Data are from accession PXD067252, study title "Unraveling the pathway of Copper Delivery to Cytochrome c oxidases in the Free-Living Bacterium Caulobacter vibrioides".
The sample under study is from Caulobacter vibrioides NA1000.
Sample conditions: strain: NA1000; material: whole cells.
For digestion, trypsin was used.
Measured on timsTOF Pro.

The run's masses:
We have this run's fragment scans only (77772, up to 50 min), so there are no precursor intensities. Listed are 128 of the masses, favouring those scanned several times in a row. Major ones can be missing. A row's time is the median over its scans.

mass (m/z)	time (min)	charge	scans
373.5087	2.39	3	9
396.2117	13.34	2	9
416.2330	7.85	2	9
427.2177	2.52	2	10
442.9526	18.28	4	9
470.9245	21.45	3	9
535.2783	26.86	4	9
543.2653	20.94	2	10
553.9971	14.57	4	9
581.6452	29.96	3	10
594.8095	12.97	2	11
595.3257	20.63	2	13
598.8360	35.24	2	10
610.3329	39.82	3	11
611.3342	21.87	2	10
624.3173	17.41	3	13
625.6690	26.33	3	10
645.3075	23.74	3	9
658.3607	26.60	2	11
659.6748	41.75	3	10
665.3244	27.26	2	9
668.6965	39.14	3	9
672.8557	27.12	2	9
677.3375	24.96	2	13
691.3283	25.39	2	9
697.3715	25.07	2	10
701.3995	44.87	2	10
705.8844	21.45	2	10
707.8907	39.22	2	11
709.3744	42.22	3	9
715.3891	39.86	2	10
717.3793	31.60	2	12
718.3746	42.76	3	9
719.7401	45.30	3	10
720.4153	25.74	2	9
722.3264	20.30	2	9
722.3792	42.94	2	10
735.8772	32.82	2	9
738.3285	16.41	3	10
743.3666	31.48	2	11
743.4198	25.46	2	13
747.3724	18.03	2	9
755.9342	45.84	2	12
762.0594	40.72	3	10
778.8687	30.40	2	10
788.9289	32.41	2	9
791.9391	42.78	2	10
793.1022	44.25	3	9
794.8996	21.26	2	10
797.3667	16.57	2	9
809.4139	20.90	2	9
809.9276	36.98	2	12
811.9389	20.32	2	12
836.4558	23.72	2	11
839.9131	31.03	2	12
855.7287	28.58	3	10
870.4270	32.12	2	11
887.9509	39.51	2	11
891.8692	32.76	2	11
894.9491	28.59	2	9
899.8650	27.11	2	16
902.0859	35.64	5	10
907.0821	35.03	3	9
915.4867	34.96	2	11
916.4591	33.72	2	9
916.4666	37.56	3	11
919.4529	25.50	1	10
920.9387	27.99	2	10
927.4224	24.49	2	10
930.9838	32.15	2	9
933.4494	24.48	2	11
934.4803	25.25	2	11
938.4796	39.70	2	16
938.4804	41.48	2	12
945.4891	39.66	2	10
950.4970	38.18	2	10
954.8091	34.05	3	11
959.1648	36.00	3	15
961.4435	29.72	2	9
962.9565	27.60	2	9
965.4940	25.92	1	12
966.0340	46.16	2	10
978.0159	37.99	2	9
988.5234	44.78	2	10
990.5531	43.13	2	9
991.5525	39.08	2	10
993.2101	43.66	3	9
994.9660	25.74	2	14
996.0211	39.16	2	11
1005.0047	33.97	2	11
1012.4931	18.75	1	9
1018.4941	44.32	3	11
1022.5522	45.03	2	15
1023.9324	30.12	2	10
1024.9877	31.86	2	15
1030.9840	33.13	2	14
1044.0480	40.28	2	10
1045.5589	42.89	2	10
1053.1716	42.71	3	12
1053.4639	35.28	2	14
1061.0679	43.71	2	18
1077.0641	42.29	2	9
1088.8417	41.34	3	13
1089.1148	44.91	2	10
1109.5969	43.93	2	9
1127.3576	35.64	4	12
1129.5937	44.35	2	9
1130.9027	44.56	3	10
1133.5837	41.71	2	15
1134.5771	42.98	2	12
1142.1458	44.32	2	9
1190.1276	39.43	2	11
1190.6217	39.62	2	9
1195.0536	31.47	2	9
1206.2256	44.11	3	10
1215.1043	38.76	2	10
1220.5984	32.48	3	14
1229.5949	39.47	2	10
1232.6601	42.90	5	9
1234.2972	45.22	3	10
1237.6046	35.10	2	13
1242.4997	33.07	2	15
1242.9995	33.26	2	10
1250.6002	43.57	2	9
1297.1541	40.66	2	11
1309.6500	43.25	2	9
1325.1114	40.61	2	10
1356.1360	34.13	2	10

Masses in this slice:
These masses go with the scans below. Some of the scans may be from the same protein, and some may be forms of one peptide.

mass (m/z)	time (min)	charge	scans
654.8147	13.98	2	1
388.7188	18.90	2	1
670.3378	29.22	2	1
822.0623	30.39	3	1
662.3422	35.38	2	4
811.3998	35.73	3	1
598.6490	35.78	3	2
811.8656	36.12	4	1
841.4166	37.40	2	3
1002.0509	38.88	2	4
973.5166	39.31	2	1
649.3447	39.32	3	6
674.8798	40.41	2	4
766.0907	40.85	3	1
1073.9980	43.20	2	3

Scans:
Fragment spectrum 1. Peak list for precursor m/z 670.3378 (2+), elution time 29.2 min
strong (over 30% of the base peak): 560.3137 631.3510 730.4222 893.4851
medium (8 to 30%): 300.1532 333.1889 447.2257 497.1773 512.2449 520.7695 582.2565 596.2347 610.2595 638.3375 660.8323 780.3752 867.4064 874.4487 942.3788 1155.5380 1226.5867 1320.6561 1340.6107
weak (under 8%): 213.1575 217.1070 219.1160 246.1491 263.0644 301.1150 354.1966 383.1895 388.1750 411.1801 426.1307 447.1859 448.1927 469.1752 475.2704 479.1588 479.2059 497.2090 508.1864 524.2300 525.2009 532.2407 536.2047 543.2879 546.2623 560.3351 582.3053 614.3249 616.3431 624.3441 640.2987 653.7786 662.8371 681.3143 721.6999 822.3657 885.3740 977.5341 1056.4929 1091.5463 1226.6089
Likeliest peptide: IADM(+15.99)YVALNSAR
Chance of being right: 99%
Assigned peaks: y3 at 333.1889, y4 at 447.2257, y5 at 560.3137, y6 at 631.3510, y7 at 730.4222, y8 at 893.4851, y9(2+) at 520.7695, y10 at 1155.5380, y11 at 1226.5867, b3 at 300.1532, b4 at 447.1859, b5 at 610.2595, b7 at 780.3752, y5-17 at 543.2879, y6-17 at 614.3249, y9-17(2+) at 512.2449, y10-64 at 1091.5463, a5 at 582.2565, prec-64(2+) at 638.3375, int(DM(+15.99)Y) at 426.1307, int(DM(+15.99)YV) at 525.2009

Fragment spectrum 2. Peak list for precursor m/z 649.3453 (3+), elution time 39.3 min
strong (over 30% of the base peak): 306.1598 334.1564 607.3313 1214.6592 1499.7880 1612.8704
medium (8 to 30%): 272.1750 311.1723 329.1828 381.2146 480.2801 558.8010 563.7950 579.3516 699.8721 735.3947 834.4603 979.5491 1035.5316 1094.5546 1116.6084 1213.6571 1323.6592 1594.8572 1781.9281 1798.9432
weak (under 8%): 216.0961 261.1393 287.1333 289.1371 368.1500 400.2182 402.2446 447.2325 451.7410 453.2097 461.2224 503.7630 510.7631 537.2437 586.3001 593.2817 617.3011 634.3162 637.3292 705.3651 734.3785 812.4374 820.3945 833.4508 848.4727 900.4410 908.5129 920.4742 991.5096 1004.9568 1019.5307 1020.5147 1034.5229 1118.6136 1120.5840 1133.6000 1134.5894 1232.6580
Likeliest peptide: FWITNAPHADTLVVYAK
Chance of being right: 99%
Assigned peaks: y3 at 381.2146, y4 at 480.2801, y5 at 579.3516, y8 at 908.5129, y9 at 979.5491, y10 at 1116.6084, y10(2+) at 558.8010, y11 at 1213.6571, y11(2+) at 607.3313, y13(2+) at 699.8721, y14 at 1499.7880, y15 at 1612.8704, y16 at 1798.9432, b2 at 334.1564, b3 at 447.2325, y15-18 at 1594.8572, b9-18 at 1020.5147, b9-18(2+) at 510.7631, b16-18 at 1781.9281, a2 at 306.1598, int(TN) at 216.0961, int(TNA) at 287.1333, int(ITN-18) at 311.1723, int(ITN) at 329.1828, int(ITNA) at 400.2182

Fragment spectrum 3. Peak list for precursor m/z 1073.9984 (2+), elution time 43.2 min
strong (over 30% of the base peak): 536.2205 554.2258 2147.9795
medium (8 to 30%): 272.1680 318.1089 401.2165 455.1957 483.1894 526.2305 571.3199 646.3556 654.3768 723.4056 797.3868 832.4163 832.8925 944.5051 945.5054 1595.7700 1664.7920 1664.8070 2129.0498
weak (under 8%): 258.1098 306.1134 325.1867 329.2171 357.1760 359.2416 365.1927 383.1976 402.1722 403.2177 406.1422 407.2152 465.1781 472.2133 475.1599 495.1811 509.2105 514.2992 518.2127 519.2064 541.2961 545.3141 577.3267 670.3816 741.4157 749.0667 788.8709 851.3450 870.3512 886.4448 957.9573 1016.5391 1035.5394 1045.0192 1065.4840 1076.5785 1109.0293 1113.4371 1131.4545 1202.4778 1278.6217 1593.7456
Likeliest peptide: SM(+15.99)TFAPSMDFALGETADAIR
Chance of being right: 90%
Assigned peaks: y3 at 359.2416, y5 at 545.3141, y6 at 646.3556, y8 at 832.4163, y9 at 945.5054, y10 at 1016.5391, y12 at 1278.6217, y15 at 1593.7456, y15(2+) at 797.3868, y16 at 1664.7920, y16(2+) at 832.8925, b4 at 483.1894, b5 at 554.2258, b10 at 1131.4545, b11 at 1202.4778, y15-17(2+) at 788.8709, b3-18 at 318.1089, b4-18 at 465.1781, b5-18 at 536.2205, b8-18 at 851.3450, b10-18 at 1113.4371, a4 at 455.1957, a5 at 526.2305, prec-17(2+) at 1065.4840, int(ADA) at 258.1098
Likely interfering peptide: LVADAAISFTDNC(+57.02)VVGIEPR [z=2] - y3 at 401.2165, y4 at 514.2992, b6 at 541.2961, y5 at 571.3199, b8 at 741.4157

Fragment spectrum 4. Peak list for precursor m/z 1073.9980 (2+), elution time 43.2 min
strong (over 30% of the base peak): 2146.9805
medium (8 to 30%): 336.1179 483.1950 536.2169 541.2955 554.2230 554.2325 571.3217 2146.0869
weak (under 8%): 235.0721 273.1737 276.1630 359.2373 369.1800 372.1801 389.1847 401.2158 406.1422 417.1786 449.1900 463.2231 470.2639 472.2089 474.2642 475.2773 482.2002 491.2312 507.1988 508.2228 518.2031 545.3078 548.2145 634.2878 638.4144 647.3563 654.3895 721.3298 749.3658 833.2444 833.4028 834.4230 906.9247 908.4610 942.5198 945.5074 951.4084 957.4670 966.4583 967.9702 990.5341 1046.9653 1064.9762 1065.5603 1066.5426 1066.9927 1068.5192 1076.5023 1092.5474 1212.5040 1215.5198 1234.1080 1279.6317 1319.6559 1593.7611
The same precursor as scan 3 and at about the same time. Recurring here: that scan's b4, b5, y3, y5, y9 and y15.
Likeliest peptide: SM(+15.99)TFAPSMDFALGETADAIR
Chance of being right: 90%
Assigned peaks: y3 at 359.2373, y4 at 474.2642, y5 at 545.3078, y9 at 945.5074, y15 at 1593.7611, b2 at 235.0721, b3 at 336.1179, b4 at 483.1950, b5 at 554.2325, b5-18 at 536.2169, prec-18(2+) at 1064.9762, prec at 2146.9805
Likely interfering peptide: LVADAAISFTDNC(+57.02)VVGIEPR [z=2] - y3 at 401.2158, b5 at 470.2639, b6 at 541.2955, y5 at 571.3217

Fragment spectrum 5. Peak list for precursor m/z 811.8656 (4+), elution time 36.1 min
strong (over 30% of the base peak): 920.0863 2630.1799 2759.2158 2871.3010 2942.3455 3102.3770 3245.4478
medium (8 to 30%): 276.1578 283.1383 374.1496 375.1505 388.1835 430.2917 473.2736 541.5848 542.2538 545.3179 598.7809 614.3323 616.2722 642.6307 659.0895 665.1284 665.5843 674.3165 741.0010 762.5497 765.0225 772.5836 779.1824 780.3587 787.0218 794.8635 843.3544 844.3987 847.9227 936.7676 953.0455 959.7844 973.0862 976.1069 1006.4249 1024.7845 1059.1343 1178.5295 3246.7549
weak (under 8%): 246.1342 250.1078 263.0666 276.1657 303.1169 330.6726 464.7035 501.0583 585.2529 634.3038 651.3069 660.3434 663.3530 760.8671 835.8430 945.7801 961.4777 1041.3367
Likeliest peptide: AAC(+57.02)ALEC(+57.02)IHAYSLVHDDLPAM(+15.99)DDDDVRR
Chance of being right: 90%
Assigned peaks: y3 at 430.2917, y4 at 545.3179, y5 at 660.3434, y5(2+) at 330.6726, y6(2+) at 388.1835, y14(2+) at 843.3544, y20(2+) at 1178.5295, y23(3+) at 920.0863, y24 at 2871.3010, y25 at 2942.3455, y26 at 3102.3770, b3 at 303.1169, b4 at 374.1496, b6 at 616.2722, b14(2+) at 780.3587

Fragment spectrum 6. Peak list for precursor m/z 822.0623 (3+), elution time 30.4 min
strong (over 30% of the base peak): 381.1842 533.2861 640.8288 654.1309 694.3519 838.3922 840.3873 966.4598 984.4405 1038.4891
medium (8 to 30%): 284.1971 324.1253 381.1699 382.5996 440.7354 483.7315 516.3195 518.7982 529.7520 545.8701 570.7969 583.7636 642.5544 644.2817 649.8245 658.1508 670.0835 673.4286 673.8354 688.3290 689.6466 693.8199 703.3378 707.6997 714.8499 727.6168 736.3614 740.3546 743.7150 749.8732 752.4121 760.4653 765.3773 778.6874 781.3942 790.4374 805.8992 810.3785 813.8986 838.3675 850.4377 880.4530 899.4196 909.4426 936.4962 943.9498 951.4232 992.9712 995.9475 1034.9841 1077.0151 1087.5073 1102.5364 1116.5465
Likeliest peptide: LISGEHVGSLAM(+15.99)SEAGAGSDVVSM(+15.99)K
Chance of being right: 90%
Assigned peaks: y3 at 381.1842, y6 at 694.3519, y8 at 838.3922, y9 at 909.4426, y10 at 966.4598, y10(2+) at 483.7315, y12(2+) at 583.7636, b9 at 880.4530, b9(2+) at 440.7354, b13(2+) at 649.8245, b15(2+) at 749.8732, b17(2+) at 813.8986, b21(2+) at 992.9712, y12-64 at 1102.5364, y21-18(2+) at 1038.4891, b13-18(2+) at 640.8288, b23-18(2+) at 1077.0151

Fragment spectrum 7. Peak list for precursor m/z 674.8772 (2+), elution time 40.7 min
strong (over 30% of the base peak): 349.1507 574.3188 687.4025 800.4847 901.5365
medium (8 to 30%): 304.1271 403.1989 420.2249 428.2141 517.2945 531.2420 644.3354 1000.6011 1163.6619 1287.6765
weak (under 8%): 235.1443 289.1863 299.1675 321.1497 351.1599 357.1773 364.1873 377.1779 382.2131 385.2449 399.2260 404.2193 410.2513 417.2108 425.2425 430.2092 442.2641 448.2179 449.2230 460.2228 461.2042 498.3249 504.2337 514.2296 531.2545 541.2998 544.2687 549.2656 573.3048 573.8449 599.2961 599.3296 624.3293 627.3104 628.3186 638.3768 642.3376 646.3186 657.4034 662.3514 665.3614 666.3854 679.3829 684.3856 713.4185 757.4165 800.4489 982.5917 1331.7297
Likeliest peptide: ANYVTLLGLDAAK
Chance of being right: 99%
Assigned peaks: y3 at 289.1863, y5 at 517.2945, y6 at 574.3188, y7 at 687.4025, y8 at 800.4847, y9 at 901.5365, y10 at 1000.6011, y11 at 1163.6619, b3 at 349.1507, b4 at 448.2179, b5 at 549.2656, b6 at 662.3514, y9-18(2+) at 442.2641, y10-18 at 982.5917, b4-18 at 430.2092, b5-18 at 531.2545, b6-18 at 644.3354, b7-18 at 757.4165, a4 at 420.2249, int(GLDA) at 357.1773, int(YVT) at 364.1873, int(TLLG) at 385.2449, int(LGLD) at 399.2260

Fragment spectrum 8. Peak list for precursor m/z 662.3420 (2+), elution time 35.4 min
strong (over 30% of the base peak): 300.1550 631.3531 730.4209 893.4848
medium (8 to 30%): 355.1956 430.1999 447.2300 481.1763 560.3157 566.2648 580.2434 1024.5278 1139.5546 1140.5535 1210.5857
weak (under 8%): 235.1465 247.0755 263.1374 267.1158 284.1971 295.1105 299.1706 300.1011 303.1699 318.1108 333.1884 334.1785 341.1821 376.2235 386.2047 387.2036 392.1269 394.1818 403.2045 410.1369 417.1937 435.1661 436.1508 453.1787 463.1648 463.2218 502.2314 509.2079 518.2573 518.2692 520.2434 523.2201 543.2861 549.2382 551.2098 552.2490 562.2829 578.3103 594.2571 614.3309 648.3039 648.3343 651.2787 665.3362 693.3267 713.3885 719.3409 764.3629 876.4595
Against scan 1, this peptide measures about 15.99 Da lighter. Recurring here: that scan's b3, y3, y4, y5, y6, y7 and y8. Shifted by that mass: scan 1's b5 to 594.2571, y10 to 1139.5546, y11 to 1210.5857.
Likeliest peptide: IADMYVALNSAR
Chance of being right: 99%
Assigned peaks: y3 at 333.1884, y4 at 447.2300, y5 at 560.3157, y6 at 631.3531, y7 at 730.4209, y8 at 893.4848, y9 at 1024.5278, y10 at 1139.5546, y11 at 1210.5857, b3 at 300.1550, b5 at 594.2571, b6 at 693.3267, b7 at 764.3629, y4-17 at 430.1999, y5-17 at 543.2861, y6-17 at 614.3309, y7-17 at 713.3885, y8-17 at 876.4595, a5 at 566.2648, a6 at 665.3362, int(YV-28) at 235.1465, int(DM) at 247.0755, int(YV) at 263.1374, int(MY-28) at 267.1158, int(VAL) at 284.1971, int(MY) at 295.1105, int(ALN) at 299.1706, int(ADM) at 318.1108, int(YVA) at 334.1785, int(ALNS) at 386.2047, int(MYV) at 394.1818, int(DMY) at 410.1369, int(ADMY) at 481.1763, int(DMYV) at 509.2079

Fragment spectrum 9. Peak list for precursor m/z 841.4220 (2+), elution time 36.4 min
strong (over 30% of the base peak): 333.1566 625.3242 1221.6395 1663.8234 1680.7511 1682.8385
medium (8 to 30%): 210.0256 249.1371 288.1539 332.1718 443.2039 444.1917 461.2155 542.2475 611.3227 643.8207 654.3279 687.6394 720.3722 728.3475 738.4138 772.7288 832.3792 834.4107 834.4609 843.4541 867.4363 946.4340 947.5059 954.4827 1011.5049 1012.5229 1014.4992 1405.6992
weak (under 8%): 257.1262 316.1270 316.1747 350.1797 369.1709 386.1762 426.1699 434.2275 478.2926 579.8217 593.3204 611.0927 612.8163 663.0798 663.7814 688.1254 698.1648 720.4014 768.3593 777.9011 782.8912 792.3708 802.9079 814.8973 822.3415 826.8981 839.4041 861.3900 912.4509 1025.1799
Likeliest peptide: QFGQPIGSFQLM(+15.99)QGK
Chance of being right: 90%
Assigned peaks: y6 at 720.3722, y7 at 867.4363, y7(2+) at 434.2275, y8 at 954.4827, y9 at 1011.5049, y11 at 1221.6395, y11(2+) at 611.3227, b3 at 333.1566, b4 at 461.2155, y9-64 at 947.5059, b3-17 at 316.1270, b4-18 at 443.2039, b4-17 at 444.1917, b6-17 at 654.3279

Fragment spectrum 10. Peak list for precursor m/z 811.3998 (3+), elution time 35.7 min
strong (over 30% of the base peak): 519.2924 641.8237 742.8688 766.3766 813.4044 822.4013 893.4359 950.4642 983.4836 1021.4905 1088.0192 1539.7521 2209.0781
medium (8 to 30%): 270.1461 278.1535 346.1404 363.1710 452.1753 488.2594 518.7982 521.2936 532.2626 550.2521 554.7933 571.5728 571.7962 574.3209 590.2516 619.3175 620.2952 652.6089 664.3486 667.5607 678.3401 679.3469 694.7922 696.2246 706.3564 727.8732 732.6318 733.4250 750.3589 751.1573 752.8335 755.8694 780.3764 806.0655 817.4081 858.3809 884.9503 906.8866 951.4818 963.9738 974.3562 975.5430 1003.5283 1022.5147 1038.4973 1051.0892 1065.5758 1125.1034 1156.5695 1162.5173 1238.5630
Likeliest peptide: LISGEHVGSLAMSEAGAGSDVVSMK
Chance of being right: 90%
Assigned peaks: y2 at 278.1535, y6 at 678.3401, y8 at 822.4013, y9 at 893.4359, y10 at 950.4642, y11 at 1021.4905, b13(2+) at 641.8237, b14(2+) at 706.3564, b16 at 1539.7521, b6-18 at 619.3175, b10-18 at 975.5430, b10-18(2+) at 488.2594

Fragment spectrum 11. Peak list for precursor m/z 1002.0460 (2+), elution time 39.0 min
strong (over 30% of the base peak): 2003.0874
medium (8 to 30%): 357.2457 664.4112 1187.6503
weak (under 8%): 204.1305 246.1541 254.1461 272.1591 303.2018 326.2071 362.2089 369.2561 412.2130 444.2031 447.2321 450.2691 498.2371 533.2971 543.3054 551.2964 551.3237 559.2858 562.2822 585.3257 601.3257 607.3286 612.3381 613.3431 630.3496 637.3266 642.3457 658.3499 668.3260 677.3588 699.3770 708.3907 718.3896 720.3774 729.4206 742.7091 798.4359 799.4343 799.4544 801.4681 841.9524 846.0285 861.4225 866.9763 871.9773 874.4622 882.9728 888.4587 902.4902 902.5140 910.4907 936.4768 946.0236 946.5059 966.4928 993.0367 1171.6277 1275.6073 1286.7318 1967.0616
Likeliest peptide: LASLGTSSVGLDTHLTFVGK
Chance of being right: 99%
Assigned peaks: y2 at 204.1305, y3 at 303.2018, y4 at 450.2691, y5 at 551.3237, y6 at 664.4112, y7 at 801.4681, y8 at 902.5140, y11 at 1187.6503, y12 at 1286.7318, b3 at 272.1591, b6 at 543.3054, b7 at 630.3496, y11-18(2+) at 585.3257, b3-18 at 254.1461, b7-18 at 612.3381, b8-18 at 699.3770, b9-18 at 798.4359, b17-18(2+) at 841.9524, prec-18(2+) at 993.0367, prec at 2003.0874, int(LTF) at 362.2089

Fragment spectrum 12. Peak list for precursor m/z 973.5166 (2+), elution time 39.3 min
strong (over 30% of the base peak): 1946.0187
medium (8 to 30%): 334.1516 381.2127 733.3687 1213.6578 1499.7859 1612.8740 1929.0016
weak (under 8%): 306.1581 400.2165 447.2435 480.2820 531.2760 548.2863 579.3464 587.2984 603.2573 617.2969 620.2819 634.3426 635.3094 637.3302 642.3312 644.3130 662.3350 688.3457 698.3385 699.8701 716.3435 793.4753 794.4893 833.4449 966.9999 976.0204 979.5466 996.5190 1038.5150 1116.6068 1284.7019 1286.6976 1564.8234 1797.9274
Same neutral mass as scan 2, at another charge and at about the same time. The peaks in common include that scan's y4, y5, y9, y10, y11, y13(2+), y14 and y15.
Likeliest peptide: FWITNAPHADTLVVYAK
Chance of being right: 99%
Assigned peaks: y3 at 381.2127, y4 at 480.2820, y5 at 579.3464, y7 at 793.4753, y9 at 979.5466, y10 at 1116.6068, y11 at 1213.6578, y12 at 1284.7019, y13(2+) at 699.8701, y14 at 1499.7859, y15 at 1612.8740, b2 at 334.1516, b3 at 447.2435, b4 at 548.2863, b5 at 662.3350, b6 at 733.3687, b9 at 1038.5150, y12-17(2+) at 634.3426, b5-18 at 644.3130, b6-17 at 716.3435, a2 at 306.1581, prec at 1946.0187, int(ITNA) at 400.2165

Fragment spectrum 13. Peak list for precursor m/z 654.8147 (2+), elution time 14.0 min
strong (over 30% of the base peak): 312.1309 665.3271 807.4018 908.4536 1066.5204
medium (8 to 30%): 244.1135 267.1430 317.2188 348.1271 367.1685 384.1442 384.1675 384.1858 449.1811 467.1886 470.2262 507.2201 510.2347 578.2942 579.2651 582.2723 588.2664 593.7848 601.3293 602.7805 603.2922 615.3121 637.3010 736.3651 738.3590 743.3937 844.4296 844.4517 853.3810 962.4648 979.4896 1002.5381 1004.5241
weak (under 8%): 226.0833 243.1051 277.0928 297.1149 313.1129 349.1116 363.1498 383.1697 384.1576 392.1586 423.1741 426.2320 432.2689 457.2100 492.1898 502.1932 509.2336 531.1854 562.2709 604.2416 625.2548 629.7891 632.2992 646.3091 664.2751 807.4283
Likeliest peptide: NQSATAASM(+15.99)NAVK
Chance of being right: 99%
Assigned peaks: y3 at 317.2188, y5 at 578.2942, y6 at 665.3271, y7 at 736.3651, y8 at 807.4018, y9 at 908.4536, y10 at 979.4896, y11 at 1066.5204, b2 at 243.1051, y6-64 at 601.3293, y9-64 at 844.4517, y10-17 at 962.4648, b2-17 at 226.0833, b3-18 at 312.1309, b3-17 at 313.1129, b4-18 at 383.1697, b4-17 at 384.1576, prec-17(2+) at 646.3091

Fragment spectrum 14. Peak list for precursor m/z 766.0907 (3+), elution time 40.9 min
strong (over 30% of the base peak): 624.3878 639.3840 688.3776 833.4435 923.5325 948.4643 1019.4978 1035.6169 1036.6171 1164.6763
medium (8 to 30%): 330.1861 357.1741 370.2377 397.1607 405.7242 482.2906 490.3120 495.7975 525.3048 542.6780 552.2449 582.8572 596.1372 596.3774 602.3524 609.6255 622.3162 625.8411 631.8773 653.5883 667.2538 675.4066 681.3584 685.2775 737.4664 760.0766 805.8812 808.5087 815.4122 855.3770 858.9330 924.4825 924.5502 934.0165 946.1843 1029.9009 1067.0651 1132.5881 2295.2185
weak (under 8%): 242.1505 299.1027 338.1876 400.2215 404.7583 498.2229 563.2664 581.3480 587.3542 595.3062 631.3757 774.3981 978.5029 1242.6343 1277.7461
Likeliest peptide: RTPGLVLADIQLADGSSGIDAVK
Chance of being right: 99%
Assigned peaks: y6 at 602.3524, y9 at 833.4435, y10 at 948.4643, y11 at 1019.4978, y12 at 1132.5881, b5 at 525.3048, b6 at 624.3878, b7 at 737.4664, b8 at 808.5087, b8(2+) at 404.7583, b9 at 923.5325, b10 at 1036.6171, b11 at 1164.6763, b12 at 1277.7461, b12(2+) at 639.3840, y9-18 at 815.4122, y13-18 at 1242.6343, y13-17(2+) at 622.3162, y19-18(2+) at 934.0165, b3-17 at 338.1876, b19-17(2+) at 924.4825, b22-17(2+) at 1067.0651, prec-18(3+) at 760.0766, int(IQ) at 242.1505

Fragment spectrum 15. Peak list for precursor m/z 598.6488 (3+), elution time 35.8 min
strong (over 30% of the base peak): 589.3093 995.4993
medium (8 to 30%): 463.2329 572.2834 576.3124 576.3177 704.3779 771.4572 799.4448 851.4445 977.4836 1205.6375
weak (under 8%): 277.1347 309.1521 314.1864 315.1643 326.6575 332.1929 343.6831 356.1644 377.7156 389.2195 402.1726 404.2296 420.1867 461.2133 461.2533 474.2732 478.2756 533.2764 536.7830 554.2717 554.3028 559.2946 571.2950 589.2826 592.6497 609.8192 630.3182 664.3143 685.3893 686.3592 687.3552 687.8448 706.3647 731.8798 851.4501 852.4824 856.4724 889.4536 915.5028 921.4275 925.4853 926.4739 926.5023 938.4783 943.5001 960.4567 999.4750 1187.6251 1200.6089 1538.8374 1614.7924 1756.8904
Likeliest peptide: KQFGQPIGSFQLMQGK
Chance of being right: 99%
Assigned peaks: y3 at 332.1929, y4 at 463.2329, y5 at 576.3177, y6 at 704.3779, y7 at 851.4445, y8 at 938.4783, y9 at 995.4993, y11 at 1205.6375, b3 at 404.2296, b4 at 461.2533, b5 at 589.3093, b6 at 686.3592, b6(2+) at 343.6831, b7 at 799.4448, b8 at 856.4724, b9 at 943.5001, b11(2+) at 609.8192, b13(2+) at 731.8798, y3-17 at 315.1643, y5-17 at 559.2946, y6-17 at 687.3552, y9-18 at 977.4836, y11-18 at 1187.6251, b5-18 at 571.2950, b5-17 at 572.2834, b9-18 at 925.4853, b9-17 at 926.4739, b10-18(2+) at 536.7830, b11-18 at 1200.6089, a7 at 771.4572, a9 at 915.5028, prec-18(3+) at 592.6497, int(FQL) at 389.2195, int(GSFQ) at 420.1867, int(QFGQ) at 461.2133

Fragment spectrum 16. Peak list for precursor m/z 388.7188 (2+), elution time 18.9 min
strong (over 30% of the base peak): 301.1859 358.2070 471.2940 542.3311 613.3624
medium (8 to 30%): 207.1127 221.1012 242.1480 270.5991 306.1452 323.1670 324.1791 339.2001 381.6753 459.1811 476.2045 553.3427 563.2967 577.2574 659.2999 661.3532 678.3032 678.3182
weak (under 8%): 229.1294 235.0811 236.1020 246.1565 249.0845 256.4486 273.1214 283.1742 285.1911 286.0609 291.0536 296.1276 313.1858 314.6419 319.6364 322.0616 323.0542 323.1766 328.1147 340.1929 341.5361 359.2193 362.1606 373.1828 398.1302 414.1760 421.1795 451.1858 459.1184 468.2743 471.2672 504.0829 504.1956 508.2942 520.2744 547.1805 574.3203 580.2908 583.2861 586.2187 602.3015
Likeliest peptide: YAALGPGK
Chance of being right: 99%
Assigned peaks: y3 at 301.1859, y4 at 358.2070, y5 at 471.2940, y6 at 542.3311, y7 at 613.3624, b3 at 306.1452, y3-18 at 283.1742, a2 at 207.1127, int(ALG) at 242.1480, int(AALG) at 313.1858, int(ALGP) at 339.2001

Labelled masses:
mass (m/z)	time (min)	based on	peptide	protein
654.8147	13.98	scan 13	NQSATAASM(+15.99)NAVK	fljK
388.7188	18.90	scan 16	YAALGPGK	Dimethylallyltransferase/geranyltranstransferase (A0A0H3C9P5)
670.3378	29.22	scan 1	IADM(+15.99)YVALNSAR	Isovaleryl-CoA dehydrogenase, mitochondrial (A0A0H3C9D3)
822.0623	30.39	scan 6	LISGEHVGSLAM(+15.99)SEAGAGSDVVSM(+15.99)K	Isovaleryl-CoA dehydrogenase, mitochondrial (A0A0H3C9D3)
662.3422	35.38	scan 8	IADMYVALNSAR	Isovaleryl-CoA dehydrogenase, mitochondrial (A0A0H3C9D3)
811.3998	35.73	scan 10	LISGEHVGSLAMSEAGAGSDVVSMK	Isovaleryl-CoA dehydrogenase, mitochondrial (A0A0H3C9D3)
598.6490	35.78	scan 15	KQFGQPIGSFQLMQGK	Isovaleryl-CoA dehydrogenase, mitochondrial (A0A0H3C9D3)
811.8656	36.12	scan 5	AAC(+57.02)ALEC(+57.02)IHAYSLVHDDLPAM(+15.99)DDDDVRR	Dimethylallyltransferase/geranyltranstransferase (A0A0H3C9P5)
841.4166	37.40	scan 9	QFGQPIGSFQLM(+15.99)QGK	Isovaleryl-CoA dehydrogenase, mitochondrial (A0A0H3C9D3)
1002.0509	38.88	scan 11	LASLGTSSVGLDTHLTFVGK	fljK
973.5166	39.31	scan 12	FWITNAPHADTLVVYAK	Isovaleryl-CoA dehydrogenase, mitochondrial (A0A0H3C9D3)
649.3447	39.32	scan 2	FWITNAPHADTLVVYAK	Isovaleryl-CoA dehydrogenase, mitochondrial (A0A0H3C9D3)
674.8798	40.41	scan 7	ANYVTLLGLDAAK	Dimethylallyltransferase/geranyltranstransferase (A0A0H3C9P5)
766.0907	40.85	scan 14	RTPGLVLADIQLADGSSGIDAVK	phyR
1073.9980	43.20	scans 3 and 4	SM(+15.99)TFAPSMDFALGETADAIR	Isovaleryl-CoA dehydrogenase, mitochondrial (A0A0H3C9D3)

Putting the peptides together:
- Scans 1, 2, 3, 4, 6, 8, 9, 10, 12 and 15: 6 peptides of Isovaleryl-CoA dehydrogenase, mitochondrial (CCNA_02254, A0A0H3C9D3). These scans cover residues 2-21, 122-146, 163-179 and 275-302 of its 386 residues.
- Scans 5, 7 and 16: 3 peptides of Dimethylallyltransferase/geranyltranstransferase (CCNA_02150, A0A0H3C9P5). These scans cover residues 39-46, 70-97 and 246-258 of its 294 residues.
- Scans 11 and 13: 2 peptides of Flagellin FljK (fljK, P18913). These scans cover residues 54-66 and 201-220 of its 273 residues.